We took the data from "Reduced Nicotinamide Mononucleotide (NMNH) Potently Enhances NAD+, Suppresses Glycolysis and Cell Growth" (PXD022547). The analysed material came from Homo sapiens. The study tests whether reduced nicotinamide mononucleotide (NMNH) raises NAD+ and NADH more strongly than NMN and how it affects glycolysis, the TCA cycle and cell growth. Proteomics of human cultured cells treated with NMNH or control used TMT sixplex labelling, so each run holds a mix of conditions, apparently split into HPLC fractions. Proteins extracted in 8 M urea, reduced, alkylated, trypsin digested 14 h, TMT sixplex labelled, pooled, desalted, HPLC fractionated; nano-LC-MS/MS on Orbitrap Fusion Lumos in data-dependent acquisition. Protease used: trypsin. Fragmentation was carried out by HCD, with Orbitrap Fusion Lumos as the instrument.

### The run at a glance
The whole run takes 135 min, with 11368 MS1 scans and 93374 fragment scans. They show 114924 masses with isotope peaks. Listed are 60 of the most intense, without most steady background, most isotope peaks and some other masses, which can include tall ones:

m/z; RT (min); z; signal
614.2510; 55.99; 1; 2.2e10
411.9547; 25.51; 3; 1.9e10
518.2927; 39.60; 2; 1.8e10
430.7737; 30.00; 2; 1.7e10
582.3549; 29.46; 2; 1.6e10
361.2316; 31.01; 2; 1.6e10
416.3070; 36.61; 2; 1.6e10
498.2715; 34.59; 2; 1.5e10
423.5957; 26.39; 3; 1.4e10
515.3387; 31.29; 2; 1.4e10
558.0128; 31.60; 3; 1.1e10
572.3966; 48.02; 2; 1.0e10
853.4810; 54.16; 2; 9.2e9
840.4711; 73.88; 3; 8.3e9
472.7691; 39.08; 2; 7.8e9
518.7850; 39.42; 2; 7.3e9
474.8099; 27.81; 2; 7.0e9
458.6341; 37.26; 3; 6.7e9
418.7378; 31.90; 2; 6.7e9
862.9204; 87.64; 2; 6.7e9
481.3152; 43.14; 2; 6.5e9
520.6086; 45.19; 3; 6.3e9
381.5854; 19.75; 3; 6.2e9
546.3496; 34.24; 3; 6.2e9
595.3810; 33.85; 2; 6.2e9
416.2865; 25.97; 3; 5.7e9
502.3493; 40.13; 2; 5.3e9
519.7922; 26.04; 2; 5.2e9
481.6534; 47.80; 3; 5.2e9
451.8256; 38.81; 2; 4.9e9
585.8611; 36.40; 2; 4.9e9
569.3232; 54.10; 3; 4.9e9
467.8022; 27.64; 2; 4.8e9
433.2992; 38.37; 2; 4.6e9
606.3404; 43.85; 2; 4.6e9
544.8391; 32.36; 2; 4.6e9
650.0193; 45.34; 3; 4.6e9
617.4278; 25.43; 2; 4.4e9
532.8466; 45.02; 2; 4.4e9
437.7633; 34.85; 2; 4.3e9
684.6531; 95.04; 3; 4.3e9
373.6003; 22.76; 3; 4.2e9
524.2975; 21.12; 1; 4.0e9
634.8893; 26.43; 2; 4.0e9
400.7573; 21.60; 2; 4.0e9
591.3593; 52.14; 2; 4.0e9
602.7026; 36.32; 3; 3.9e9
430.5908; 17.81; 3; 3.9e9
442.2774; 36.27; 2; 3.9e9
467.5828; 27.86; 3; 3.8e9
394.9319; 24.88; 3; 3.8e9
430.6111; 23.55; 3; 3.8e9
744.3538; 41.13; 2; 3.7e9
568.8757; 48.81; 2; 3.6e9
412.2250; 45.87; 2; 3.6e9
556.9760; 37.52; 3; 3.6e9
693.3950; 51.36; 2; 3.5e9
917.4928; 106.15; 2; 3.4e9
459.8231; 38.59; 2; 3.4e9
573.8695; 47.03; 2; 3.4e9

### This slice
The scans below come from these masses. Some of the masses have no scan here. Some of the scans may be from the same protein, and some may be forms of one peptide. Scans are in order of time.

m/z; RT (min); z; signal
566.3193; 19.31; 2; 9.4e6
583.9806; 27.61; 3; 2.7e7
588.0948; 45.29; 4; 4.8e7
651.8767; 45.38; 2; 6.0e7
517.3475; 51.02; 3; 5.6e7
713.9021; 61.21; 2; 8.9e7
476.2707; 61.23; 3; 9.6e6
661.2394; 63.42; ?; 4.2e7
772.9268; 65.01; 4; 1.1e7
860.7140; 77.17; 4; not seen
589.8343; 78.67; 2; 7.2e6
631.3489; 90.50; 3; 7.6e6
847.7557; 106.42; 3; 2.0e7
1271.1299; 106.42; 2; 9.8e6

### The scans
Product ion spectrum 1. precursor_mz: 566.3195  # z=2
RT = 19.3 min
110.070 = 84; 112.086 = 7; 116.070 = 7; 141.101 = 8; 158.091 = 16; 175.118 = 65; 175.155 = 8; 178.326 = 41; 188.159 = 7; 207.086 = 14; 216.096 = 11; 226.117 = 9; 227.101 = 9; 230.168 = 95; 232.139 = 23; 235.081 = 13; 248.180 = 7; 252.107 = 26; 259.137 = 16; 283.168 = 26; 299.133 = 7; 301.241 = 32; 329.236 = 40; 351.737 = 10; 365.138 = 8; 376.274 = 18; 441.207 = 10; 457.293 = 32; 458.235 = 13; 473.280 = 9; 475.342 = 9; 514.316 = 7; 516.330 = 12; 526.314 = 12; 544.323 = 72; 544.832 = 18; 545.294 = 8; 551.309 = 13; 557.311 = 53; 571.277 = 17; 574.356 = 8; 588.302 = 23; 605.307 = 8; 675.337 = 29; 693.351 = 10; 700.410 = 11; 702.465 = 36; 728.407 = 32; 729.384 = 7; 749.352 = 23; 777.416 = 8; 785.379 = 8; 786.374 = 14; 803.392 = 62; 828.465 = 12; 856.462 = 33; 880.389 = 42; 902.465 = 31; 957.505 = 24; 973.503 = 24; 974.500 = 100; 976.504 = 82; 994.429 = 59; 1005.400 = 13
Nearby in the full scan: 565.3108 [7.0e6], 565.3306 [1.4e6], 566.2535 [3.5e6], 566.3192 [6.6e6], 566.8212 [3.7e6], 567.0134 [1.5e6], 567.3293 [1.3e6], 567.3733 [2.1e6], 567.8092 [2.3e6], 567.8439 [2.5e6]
Interpretation: [TMT6plex]-VQSPSQTR
Confidence in the match: confident, 99%
Other contenders: none
Peak annotations: 230.168: tag ion; 544.323: b3; 175.118: y1; 803.392: y7; 557.311: precursor-H2O++; 329.236: b1; 856.462: b6; 728.407: b5; 301.241: a1; 457.293: b2; 675.337: y6; 957.505: b7; 588.302: y5; 571.277: y5-NH3; 259.137: y2-NH3; 158.091: y1-NH3; 786.374: y7-NH3; 516.330: a3; 828.465: a6; 526.314: b3-H2O; 700.410: a5; 785.379: y7-H2O; 112.086: immonium R-NH3

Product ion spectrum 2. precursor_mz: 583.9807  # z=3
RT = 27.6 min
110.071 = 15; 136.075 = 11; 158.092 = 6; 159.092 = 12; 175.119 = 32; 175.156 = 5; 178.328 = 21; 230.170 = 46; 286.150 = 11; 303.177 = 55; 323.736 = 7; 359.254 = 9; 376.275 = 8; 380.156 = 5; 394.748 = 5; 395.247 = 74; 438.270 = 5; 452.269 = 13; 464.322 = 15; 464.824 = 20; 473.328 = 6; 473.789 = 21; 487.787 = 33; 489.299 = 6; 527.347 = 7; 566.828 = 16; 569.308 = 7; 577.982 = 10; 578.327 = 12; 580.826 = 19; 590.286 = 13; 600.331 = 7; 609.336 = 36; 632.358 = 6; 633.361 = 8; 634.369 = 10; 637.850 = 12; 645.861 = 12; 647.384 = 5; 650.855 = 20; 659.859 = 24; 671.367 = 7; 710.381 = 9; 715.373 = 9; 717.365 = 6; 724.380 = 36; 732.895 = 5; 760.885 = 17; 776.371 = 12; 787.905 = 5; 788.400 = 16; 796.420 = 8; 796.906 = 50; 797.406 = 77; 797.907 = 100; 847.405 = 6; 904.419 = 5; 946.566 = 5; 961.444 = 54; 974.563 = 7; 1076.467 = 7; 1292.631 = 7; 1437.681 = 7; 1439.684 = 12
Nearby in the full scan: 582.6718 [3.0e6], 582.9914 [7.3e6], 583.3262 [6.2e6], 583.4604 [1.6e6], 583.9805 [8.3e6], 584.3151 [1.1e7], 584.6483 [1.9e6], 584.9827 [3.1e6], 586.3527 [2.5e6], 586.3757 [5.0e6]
Interpretation: [TMT6plex]-SK[TMT6plex]DGGAWGTEQR
Confidence in the match: confident, 99%
Other contenders: none
Peak annotations: 395.247: b3++; 303.177: y2; 961.444: y9; 230.170: tag ion; 724.380: b10++; 609.336: b8++; 487.787: b6++; 175.119: y1; 659.859: b9++; 650.855: b9-H2O++; 580.826: b7++; 788.400: b11++; 590.286: y5; 452.269: b5++; 776.371: y6; 159.092: immonium W; 286.150: y2-NH3; 577.982: precursor-H2O+++; 715.373: b10-H2O++; 1076.467: y10; 600.331: b8-H2O++; 974.563: b6; 717.365: y11++; 158.092: y1-NH3; 847.405: y7; 904.419: y8; 946.566: a6

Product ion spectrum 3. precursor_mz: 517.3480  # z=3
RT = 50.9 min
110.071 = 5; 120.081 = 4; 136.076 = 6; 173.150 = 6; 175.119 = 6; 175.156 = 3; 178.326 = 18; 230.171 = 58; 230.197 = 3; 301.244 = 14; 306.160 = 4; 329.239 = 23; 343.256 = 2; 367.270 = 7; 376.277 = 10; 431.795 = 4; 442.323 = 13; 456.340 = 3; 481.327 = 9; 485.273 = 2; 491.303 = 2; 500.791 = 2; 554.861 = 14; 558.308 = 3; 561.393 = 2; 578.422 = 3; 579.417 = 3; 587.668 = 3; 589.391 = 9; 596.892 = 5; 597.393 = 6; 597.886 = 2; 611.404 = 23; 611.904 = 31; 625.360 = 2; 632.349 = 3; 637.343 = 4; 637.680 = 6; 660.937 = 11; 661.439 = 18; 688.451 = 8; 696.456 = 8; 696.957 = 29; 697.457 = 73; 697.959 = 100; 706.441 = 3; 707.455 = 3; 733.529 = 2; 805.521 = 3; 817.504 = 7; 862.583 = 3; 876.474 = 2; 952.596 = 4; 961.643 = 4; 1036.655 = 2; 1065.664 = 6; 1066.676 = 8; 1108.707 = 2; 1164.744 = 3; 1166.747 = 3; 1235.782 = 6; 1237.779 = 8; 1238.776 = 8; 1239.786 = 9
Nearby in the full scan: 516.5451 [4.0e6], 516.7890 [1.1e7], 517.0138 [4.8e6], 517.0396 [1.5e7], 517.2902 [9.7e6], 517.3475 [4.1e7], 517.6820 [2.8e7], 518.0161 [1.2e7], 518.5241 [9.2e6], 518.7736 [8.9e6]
Interpretation: [TMT6plex]-VLFVEK[TMT6plex]K[TMT6plex]
Confidence in the match: confident, 99%
Other contenders: none
Peak annotations: 230.171: tag ion; 611.904: y6++ M+1; 329.239: b1; 611.404: y6++; 301.244: a1; 554.861: y5++; 442.323: b2; 376.277: y1; 589.391: b3; 481.327: y4++; 817.504: b5; 367.270: y2++; 120.081: immonium F; 961.643: y4; 431.795: y3++; 862.583: y3; 1108.707: y5; 561.393: a3; 733.529: y2

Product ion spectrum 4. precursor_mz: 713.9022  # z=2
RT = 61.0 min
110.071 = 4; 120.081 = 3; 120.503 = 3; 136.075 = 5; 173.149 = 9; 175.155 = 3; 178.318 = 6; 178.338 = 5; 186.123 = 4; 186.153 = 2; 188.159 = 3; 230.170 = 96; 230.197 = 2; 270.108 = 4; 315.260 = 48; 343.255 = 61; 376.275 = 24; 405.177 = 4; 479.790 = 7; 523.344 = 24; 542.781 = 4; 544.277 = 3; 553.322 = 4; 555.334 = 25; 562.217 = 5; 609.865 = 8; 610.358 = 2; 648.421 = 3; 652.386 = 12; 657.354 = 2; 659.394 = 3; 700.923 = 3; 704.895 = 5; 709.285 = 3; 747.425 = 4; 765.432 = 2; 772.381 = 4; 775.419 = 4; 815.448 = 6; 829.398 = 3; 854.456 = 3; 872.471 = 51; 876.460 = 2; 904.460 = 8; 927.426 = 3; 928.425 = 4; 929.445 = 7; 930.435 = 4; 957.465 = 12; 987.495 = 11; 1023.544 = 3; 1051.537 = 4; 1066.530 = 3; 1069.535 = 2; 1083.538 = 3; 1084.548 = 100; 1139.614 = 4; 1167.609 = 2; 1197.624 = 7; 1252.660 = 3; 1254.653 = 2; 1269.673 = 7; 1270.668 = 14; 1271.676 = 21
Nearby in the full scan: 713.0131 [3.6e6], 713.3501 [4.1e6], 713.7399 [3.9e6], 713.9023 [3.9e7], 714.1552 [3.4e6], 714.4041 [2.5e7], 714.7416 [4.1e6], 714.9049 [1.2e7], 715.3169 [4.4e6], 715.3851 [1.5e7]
Interpretation: [TMT6plex]-LPDGYEFK[TMT6plex]
Confidence in the match: confident, 99%
Other contenders: none
Peak annotations: 1084.548: y7; 230.170: tag ion; 343.255: b1; 872.471: y5; 315.260: a1; 555.334: b3; 523.344: y2; 376.275: y1; 652.386: y3; 987.495: y6; 904.460: b6; 815.448: y4; 704.895: precursor-H2O++; 136.075: immonium Y; 562.217: int PDGYE; 270.108: int PDG; 1051.537: b7; 542.781: y7++; 775.419: b5; 747.425: a5; 709.285: int PDGYEF; 120.081: immonium F; 854.456: y5-H2O; 876.460: a6

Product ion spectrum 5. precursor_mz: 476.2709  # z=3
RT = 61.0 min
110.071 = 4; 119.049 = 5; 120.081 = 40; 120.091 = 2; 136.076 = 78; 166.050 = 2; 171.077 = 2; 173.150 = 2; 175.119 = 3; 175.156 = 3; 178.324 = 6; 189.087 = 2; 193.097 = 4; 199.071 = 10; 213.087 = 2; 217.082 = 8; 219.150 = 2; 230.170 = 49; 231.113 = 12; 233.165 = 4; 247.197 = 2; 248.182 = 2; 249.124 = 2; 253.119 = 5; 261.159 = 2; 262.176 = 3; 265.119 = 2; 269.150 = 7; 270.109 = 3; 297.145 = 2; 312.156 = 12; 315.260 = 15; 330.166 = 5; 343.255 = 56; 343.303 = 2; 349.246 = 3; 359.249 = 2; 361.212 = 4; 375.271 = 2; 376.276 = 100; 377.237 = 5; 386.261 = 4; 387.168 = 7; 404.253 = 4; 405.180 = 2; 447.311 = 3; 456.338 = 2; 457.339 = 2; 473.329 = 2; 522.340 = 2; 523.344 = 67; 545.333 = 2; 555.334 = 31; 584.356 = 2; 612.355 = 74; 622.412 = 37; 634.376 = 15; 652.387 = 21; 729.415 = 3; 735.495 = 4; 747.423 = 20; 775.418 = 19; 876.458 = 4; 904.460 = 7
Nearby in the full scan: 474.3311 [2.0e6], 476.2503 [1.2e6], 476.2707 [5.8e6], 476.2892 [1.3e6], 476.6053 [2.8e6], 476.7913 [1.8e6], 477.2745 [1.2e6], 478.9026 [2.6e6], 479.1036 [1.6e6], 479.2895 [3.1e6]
Same neutral mass as scan 4, in a different charge state and at about the same time. Shared peaks include scan 4's b1, b3, b5, b6, y1, y2 and y3.
Interpretation: [TMT6plex]-LPDGYEFK[TMT6plex]
Confidence in the match: confident, 99%
Other contenders: none
Peak annotations: 376.276: y1; 136.076: immonium Y; 612.355: b4; 523.344: y2; 343.255: b1; 230.170: tag ion; 120.081: immonium F; 555.334: b3; 652.387: y3; 747.423: a5; 775.418: b5; 634.376: y3-H2O; 315.260: a1; 904.460: b6; 270.109: int PDG; 262.176: y2++; 213.087: int PD; 359.249: y1-NH3; 584.356: a4

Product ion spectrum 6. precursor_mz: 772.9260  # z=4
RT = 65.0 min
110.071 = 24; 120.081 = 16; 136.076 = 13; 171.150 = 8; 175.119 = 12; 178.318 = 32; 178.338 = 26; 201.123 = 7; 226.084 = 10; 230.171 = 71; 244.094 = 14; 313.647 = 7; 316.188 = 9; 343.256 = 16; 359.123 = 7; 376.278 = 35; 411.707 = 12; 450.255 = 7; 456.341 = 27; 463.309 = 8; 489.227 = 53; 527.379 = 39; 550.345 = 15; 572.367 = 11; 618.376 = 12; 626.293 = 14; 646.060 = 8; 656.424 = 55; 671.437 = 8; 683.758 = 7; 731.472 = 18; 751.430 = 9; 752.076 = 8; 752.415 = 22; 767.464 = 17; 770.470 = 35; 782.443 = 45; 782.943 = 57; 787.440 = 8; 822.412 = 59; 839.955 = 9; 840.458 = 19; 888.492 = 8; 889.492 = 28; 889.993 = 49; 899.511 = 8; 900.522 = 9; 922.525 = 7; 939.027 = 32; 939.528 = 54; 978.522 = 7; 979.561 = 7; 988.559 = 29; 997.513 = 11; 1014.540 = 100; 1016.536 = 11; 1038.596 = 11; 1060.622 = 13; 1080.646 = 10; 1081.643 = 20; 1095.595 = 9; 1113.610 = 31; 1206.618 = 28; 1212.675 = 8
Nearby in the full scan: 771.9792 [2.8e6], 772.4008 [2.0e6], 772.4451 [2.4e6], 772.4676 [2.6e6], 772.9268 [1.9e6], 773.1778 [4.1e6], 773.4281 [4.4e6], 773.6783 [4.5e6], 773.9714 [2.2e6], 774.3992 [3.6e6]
Interpretation: [TMT6plex]-LLAENEDVVVVDK[TMT6plex]PSSIPVHPC[Carbamidomethyl]GR
Confidence in the match: confident, 99%
Other contenders: none
Peak annotations: 1014.540: b7; 230.171: tag ion; 822.412: y7; 782.943: y12++ M+1; 656.424: b4; 939.528: y15++ M+1; 489.227: y4; 889.993: y14++ M+1; 782.443: y12++; 527.379: b3; 770.470: b5; 939.027: y15++; 1113.610: b8; 988.559: y16++; 1206.618: y11; 889.492: y14++; 456.341: b2; 110.071: immonium H; 343.256: b1; 626.293: y5; 244.094: int EN; 411.707: y7++; 175.119: y1; 997.513: b7-NH3; 572.367: int VDK[TMT6plex]; 226.084: int EN-H2O; 900.522: b6 M+1; 839.955: y13++; 1095.595: y18++; 671.437: int VVDK[TMT6plex]; 899.511: b6; 1212.675: b9; 313.647: y5++; 359.123: int NED; 201.123: int SI; 979.561: y16-H2O++

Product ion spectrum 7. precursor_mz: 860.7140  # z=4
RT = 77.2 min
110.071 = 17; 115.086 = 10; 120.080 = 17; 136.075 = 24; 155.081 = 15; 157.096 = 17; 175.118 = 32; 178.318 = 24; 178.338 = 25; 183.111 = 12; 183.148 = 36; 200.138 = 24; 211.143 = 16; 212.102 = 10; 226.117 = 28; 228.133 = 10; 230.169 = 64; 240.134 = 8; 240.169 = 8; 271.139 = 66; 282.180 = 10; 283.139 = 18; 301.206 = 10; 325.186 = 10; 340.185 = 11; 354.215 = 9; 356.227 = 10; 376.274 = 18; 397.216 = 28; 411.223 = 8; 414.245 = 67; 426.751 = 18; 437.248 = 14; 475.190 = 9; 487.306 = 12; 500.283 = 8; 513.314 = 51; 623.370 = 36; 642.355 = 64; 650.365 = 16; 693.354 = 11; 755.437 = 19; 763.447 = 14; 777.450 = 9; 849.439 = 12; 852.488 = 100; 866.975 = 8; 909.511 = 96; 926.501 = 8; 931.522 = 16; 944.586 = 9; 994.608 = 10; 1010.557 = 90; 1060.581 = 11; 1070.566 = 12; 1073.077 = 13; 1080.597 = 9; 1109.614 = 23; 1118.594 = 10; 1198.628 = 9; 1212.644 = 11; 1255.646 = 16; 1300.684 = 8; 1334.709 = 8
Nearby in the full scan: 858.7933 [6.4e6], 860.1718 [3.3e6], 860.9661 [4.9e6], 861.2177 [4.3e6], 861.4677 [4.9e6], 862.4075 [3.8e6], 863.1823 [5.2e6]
Interpretation: GVNIGGAGSYIYEK[TMT6plex]PLAEGPQVTGPIEVPAAR
Confidence in the match: fairly confident, 90%
Other contenders: none
Peak annotations: 852.488: y8; 909.511: y9; 1010.557: y10; 414.245: y4; 271.139: b3; 230.169: tag ion; 642.355: y6; 513.314: y5; 183.148: int PL-CO; 175.118: y1; 397.216: y4-NH3; 226.117: int PQ; 136.075: immonium Y; 200.138: int NI-CO; 755.437: y7; 283.139: int GPQ; 426.751: y8++; 157.096: b2; 650.365: int YEK[TMT6plex]; 211.143: int PL; 155.081: int GP; 763.447: int IYEK[TMT6plex]; 487.306: int EK[TMT6plex]; 340.185: int PIE; 325.186: int PQV; 282.180: int PLA; 228.133: int NI; 240.134: int PAA; 411.223: int PLAE

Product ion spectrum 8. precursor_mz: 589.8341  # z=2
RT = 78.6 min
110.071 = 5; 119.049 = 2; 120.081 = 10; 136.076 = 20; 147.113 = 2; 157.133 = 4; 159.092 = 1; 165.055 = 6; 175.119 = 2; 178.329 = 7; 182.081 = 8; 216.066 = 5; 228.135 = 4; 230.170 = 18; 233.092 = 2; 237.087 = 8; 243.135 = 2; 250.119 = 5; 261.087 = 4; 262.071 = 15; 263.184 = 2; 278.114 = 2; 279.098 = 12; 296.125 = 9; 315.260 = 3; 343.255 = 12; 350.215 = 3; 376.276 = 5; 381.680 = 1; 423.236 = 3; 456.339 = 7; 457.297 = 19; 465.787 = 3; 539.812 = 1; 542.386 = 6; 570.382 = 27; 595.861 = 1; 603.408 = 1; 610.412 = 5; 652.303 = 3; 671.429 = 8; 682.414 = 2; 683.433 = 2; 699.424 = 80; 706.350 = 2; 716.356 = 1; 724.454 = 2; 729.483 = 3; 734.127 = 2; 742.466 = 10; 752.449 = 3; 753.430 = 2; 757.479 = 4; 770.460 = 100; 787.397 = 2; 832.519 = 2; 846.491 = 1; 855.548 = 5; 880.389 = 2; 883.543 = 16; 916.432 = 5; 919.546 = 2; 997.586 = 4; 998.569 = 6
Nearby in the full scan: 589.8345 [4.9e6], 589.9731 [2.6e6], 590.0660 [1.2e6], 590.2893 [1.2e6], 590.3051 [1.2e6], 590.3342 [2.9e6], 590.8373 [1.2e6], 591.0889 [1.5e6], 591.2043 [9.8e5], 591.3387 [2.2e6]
Interpretation: [TMT6plex]-LNLEAINY
Confidence in the match: confident, 99%
Other contenders: none
Peak annotations: 770.460: b5; 699.424: b4; 570.382: b3; 136.076: immonium Y; 457.297: b2; 230.170: tag ion; 883.543: b6; 343.255: b1; 279.098: y2-NH3; 742.466: a5; 296.125: y2; 671.429: a4; 182.081: y1; 542.386: a3; 855.548: a6; 228.135: int NL; 997.586: b7; 315.260: a1; 752.449: b5-H2O; 278.114: y2-H2O; 243.135: int LE; 753.430: b5-NH3

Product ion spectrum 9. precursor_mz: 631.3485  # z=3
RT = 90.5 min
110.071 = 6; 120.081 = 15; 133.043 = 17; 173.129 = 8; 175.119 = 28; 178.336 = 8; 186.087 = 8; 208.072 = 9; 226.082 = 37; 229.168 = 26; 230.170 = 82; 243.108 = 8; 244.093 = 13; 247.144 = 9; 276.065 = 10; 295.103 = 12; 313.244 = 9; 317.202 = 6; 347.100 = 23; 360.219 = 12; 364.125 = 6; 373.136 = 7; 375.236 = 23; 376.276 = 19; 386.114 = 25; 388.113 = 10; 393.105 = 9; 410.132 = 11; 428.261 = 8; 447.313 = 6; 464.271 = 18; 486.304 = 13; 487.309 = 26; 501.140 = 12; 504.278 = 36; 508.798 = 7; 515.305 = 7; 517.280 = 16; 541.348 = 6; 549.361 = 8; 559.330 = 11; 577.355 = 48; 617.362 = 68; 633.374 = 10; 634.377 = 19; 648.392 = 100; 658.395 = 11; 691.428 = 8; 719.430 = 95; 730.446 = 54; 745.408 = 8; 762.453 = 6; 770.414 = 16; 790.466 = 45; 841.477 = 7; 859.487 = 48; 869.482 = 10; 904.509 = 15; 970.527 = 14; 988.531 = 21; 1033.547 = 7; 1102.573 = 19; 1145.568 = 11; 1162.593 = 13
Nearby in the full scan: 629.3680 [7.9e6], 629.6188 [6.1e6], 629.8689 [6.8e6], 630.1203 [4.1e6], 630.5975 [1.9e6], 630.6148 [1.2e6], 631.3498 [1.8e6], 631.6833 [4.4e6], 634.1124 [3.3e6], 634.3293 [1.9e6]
Interpretation: [TMT6plex]-SFLAAANEEILESIR
Confidence in the match: confident, 99%
Other contenders: none
Peak annotations: 648.392: b4; 719.430: b5; 230.170: tag ion; 617.362: y5; 730.446: y6; 859.487: y7; 577.355: b3; 790.466: b6; 226.082: int NE-H2O; 504.278: y4; 175.119: y1; 375.236: y3; 988.531: y8; 1102.573: y9; 464.271: b2; 120.081: immonium F; 904.509: b7; 970.527: y8-H2O; 244.093: int NE; 1162.593: b9; 1145.568: b9-NH3; 549.361: a3; 186.087: int AN; 1033.547: b8; 373.136: int NEE; 841.477: y7-H2O; 317.202: b1

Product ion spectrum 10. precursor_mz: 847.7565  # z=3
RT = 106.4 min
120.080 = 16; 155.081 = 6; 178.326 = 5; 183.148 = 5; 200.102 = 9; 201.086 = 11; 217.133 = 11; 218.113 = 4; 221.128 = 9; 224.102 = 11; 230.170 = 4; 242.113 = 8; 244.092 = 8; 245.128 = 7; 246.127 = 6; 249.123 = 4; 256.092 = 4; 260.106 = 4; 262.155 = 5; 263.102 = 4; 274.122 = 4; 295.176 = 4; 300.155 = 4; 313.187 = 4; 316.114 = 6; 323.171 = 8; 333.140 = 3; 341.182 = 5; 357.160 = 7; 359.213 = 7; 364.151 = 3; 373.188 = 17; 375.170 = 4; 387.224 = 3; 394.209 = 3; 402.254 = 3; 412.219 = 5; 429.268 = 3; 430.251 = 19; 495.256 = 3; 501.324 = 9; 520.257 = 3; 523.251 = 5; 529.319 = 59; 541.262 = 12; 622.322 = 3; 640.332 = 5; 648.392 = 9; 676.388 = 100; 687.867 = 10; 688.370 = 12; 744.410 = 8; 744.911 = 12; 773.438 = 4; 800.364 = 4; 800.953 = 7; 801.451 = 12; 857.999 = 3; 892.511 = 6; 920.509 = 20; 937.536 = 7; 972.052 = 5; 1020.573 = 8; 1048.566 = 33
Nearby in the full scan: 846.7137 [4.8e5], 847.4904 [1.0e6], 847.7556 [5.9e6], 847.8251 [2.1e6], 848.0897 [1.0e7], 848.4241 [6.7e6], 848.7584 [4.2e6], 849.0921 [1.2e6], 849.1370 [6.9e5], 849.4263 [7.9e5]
Interpretation: [TMT6plex]-EAVFPFQPGSVAEVC[Carbamidomethyl]ITFDQA
Confidence in the match: fairly confident, 90%
Other contenders: none
Peak annotations: 676.388: b4; 529.319: b3; 1048.566: b7; 920.509: b6; 430.251: b2; 373.188: int PFQ; 120.080: immonium F; 541.262: int PGSVAE; 201.086: y2-NH3; 224.102: int PGS-H2O; 217.133: int FP-CO; 200.102: y2-H2O; 501.324: a3; 221.128: int TF-CO; 648.392: a4; 242.113: int PGS; 244.092: int DQ; 1020.573: a7; 245.128: int FP; 359.213: b1; 357.160: int C[Carbamidomethyl]IT-H2O; 246.127: int C[Carbamidomethyl]I-CO; 316.114: y3-NH3; 892.511: a6; 155.081: int PG; 412.219: int PGSVA; 341.182: int PGSV; 375.170: int C[Carbamidomethyl]IT; 260.106: int VC[Carbamidomethyl]; 249.123: int TF; 773.438: b5; 230.170: tag ion; 218.113: y2; 274.122: int C[Carbamidomethyl]I; 263.102: int FD; 300.155: int VAE; 402.254: a2; 333.140: y3; 364.151: int TFD; 520.257: int FPFQ

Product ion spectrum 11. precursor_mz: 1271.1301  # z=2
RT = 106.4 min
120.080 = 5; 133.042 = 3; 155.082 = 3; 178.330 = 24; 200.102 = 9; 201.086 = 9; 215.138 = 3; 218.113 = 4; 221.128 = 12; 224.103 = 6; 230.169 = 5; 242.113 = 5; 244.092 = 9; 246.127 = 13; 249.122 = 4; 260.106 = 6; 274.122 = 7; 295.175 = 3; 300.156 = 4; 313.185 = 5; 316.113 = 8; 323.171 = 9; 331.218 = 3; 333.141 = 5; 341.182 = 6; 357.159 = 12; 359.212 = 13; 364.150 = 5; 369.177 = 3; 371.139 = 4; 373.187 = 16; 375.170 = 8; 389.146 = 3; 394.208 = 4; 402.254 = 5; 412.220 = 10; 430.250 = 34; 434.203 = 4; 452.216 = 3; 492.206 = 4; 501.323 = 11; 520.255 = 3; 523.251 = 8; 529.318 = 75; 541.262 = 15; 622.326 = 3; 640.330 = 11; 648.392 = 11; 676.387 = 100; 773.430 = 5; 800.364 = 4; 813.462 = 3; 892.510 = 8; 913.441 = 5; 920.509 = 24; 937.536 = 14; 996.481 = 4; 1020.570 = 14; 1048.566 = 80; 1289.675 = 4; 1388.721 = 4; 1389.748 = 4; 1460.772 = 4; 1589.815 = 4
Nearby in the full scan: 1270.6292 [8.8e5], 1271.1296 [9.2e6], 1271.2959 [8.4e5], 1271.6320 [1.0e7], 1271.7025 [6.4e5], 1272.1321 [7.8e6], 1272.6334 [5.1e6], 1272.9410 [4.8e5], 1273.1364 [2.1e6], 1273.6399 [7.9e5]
Same neutral mass as scan 10, at another charge and at about the same time. Recurring here: scan 10's b1, b2, b3, b4, b6, b7, y2 and y3.
Interpretation: [TMT6plex]-EAVFPFQPGSVAEVC[Carbamidomethyl]ITFDQA
Confidence in the match: confident, 99%
Other contenders: none
Peak annotations: 676.387: b4; 1048.566: b7; 529.318: b3; 430.250: b2; 920.509: b6; 373.187: int PFQ; 541.262: int PGSVAE; 1020.570: a7; 359.212: b1; 246.127: int C[Carbamidomethyl]I-CO; 221.128: int TF-CO; 357.159: int C[Carbamidomethyl]IT-H2O; 501.323: a3; 648.392: a4; 412.220: int PGSVA; 200.102: y2-H2O; 244.092: int DQ; 201.086: y2-NH3; 316.113: y3-NH3; 892.510: a6; 375.170: int C[Carbamidomethyl]IT; 274.122: int C[Carbamidomethyl]I; 224.103: int PGS-H2O; 341.182: int PGSV; 260.106: int VC[Carbamidomethyl]; 333.141: y3; 402.254: a2; 242.113: int PGS; 364.150: int TFD; 120.080: immonium F; 230.169: tag ion; 371.139: int EVC[Carbamidomethyl]-H2O; 249.122: int TF; 218.113: y2; 1289.675: b10; 300.156: int VAE; 492.206: int TFDQ; 215.138: int IT; 520.255: int FPFQ; 155.082: int PG; 389.146: int EVC[Carbamidomethyl]; 331.218: a1; 133.042: immonium C(cam)

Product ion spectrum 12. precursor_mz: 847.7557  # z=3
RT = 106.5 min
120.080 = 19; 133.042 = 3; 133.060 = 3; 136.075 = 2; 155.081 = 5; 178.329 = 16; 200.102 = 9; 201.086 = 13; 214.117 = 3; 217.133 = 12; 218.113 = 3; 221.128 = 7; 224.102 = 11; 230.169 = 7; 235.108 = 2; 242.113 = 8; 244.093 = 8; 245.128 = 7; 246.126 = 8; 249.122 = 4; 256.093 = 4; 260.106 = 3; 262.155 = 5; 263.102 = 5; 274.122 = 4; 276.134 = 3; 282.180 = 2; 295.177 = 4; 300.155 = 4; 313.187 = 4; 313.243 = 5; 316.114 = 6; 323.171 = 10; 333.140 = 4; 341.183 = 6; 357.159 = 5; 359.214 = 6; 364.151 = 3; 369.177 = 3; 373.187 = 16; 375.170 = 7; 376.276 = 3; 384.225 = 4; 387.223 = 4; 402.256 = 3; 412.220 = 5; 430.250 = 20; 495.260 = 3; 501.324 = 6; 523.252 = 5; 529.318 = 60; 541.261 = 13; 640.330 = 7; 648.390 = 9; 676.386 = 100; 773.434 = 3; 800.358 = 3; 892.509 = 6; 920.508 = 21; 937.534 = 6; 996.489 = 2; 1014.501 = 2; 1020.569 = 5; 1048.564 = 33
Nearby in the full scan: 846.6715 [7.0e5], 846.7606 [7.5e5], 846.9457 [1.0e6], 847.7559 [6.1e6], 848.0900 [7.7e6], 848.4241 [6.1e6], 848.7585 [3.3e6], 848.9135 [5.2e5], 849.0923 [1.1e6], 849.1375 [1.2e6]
The same neutral mass as scan 11, in a different charge state and at about the same time. Recurring here: that scan's b1, b2, b3, b4, b6, b7, y2 and y3.
Interpretation: [TMT6plex]-EAVFPFQPGSVAEVC[Carbamidomethyl]ITFDQA
Confidence in the match: fairly confident, 90%
Other contenders: none
Peak annotations: 676.386: b4; 529.318: b3; 1048.564: b7; 920.508: b6; 430.250: b2; 120.080: immonium F; 373.187: int PFQ; 541.261: int PGSVAE; 201.086: y2-NH3; 217.133: int FP-CO; 224.102: int PGS-H2O; 200.102: y2-H2O; 648.390: a4; 242.113: int PGS; 246.126: int C[Carbamidomethyl]I-CO; 244.093: int DQ; 245.128: int FP; 221.128: int TF-CO; 230.169: tag ion; 375.170: int C[Carbamidomethyl]IT; 316.114: y3-NH3; 341.183: int PGSV; 359.214: b1; 892.509: a6; 501.324: a3; 412.220: int PGSVA; 357.159: int C[Carbamidomethyl]IT-H2O; 1020.569: a7; 263.102: int FD; 155.081: int PG; 249.122: int TF; 300.155: int VAE; 274.122: int C[Carbamidomethyl]I; 333.140: y3; 133.042: immonium C(cam); 364.151: int TFD; 402.256: a2; 218.113: y2; 276.134: int FQ; 260.106: int VC[Carbamidomethyl]; 773.434: b5; 235.108: int FD-CO

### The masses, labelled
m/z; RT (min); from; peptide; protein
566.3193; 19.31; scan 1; [TMT6plex]-VQSPSQTR; BPTF
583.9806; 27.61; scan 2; [TMT6plex]-SK[TMT6plex]DGGAWGTEQR; LGALS1
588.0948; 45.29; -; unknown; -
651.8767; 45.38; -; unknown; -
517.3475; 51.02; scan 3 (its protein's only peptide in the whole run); [TMT6plex]-VLFVEK[TMT6plex]K[TMT6plex]; MRPL33 (rests on one peptide)
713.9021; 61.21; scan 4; [TMT6plex]-LPDGYEFK[TMT6plex]; LGALS1
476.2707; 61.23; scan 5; [TMT6plex]-LPDGYEFK[TMT6plex]; LGALS1
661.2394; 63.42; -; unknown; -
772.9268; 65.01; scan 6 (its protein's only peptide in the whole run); [TMT6plex]-LLAENEDVVVVDK[TMT6plex]PSSIPVHPC[Carbamidomethyl]GR; RPUSD2 (rests on one peptide)
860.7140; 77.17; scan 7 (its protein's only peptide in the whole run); GVNIGGAGSYIYEK[TMT6plex]PLAEGPQVTGPIEVPAAR; CRIP2 (rests on one peptide)
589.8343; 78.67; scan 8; [TMT6plex]-LNLEAINY; LGALS1
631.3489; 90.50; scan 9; [TMT6plex]-SFLAAANEEILESIR; BPTF
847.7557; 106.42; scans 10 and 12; [TMT6plex]-EAVFPFQPGSVAEVC[Carbamidomethyl]ITFDQA; LGALS1
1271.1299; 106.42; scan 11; [TMT6plex]-EAVFPFQPGSVAEVC[Carbamidomethyl]ITFDQA; LGALS1

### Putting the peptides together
- Scans 1 and 9: 2 peptides of Nucleosome-remodeling factor subunit BPTF (BPTF, Q12830). These scans cover residues 547-561 and 2469-2476 of its 3046 residues.
- Scans 2, 4, 5, 8, 10, 11 and 12: 4 peptides of Galectin-1 (LGALS1, P09382). These scans cover residues 63-95, 101-108 and 113-120 of its 135 residues.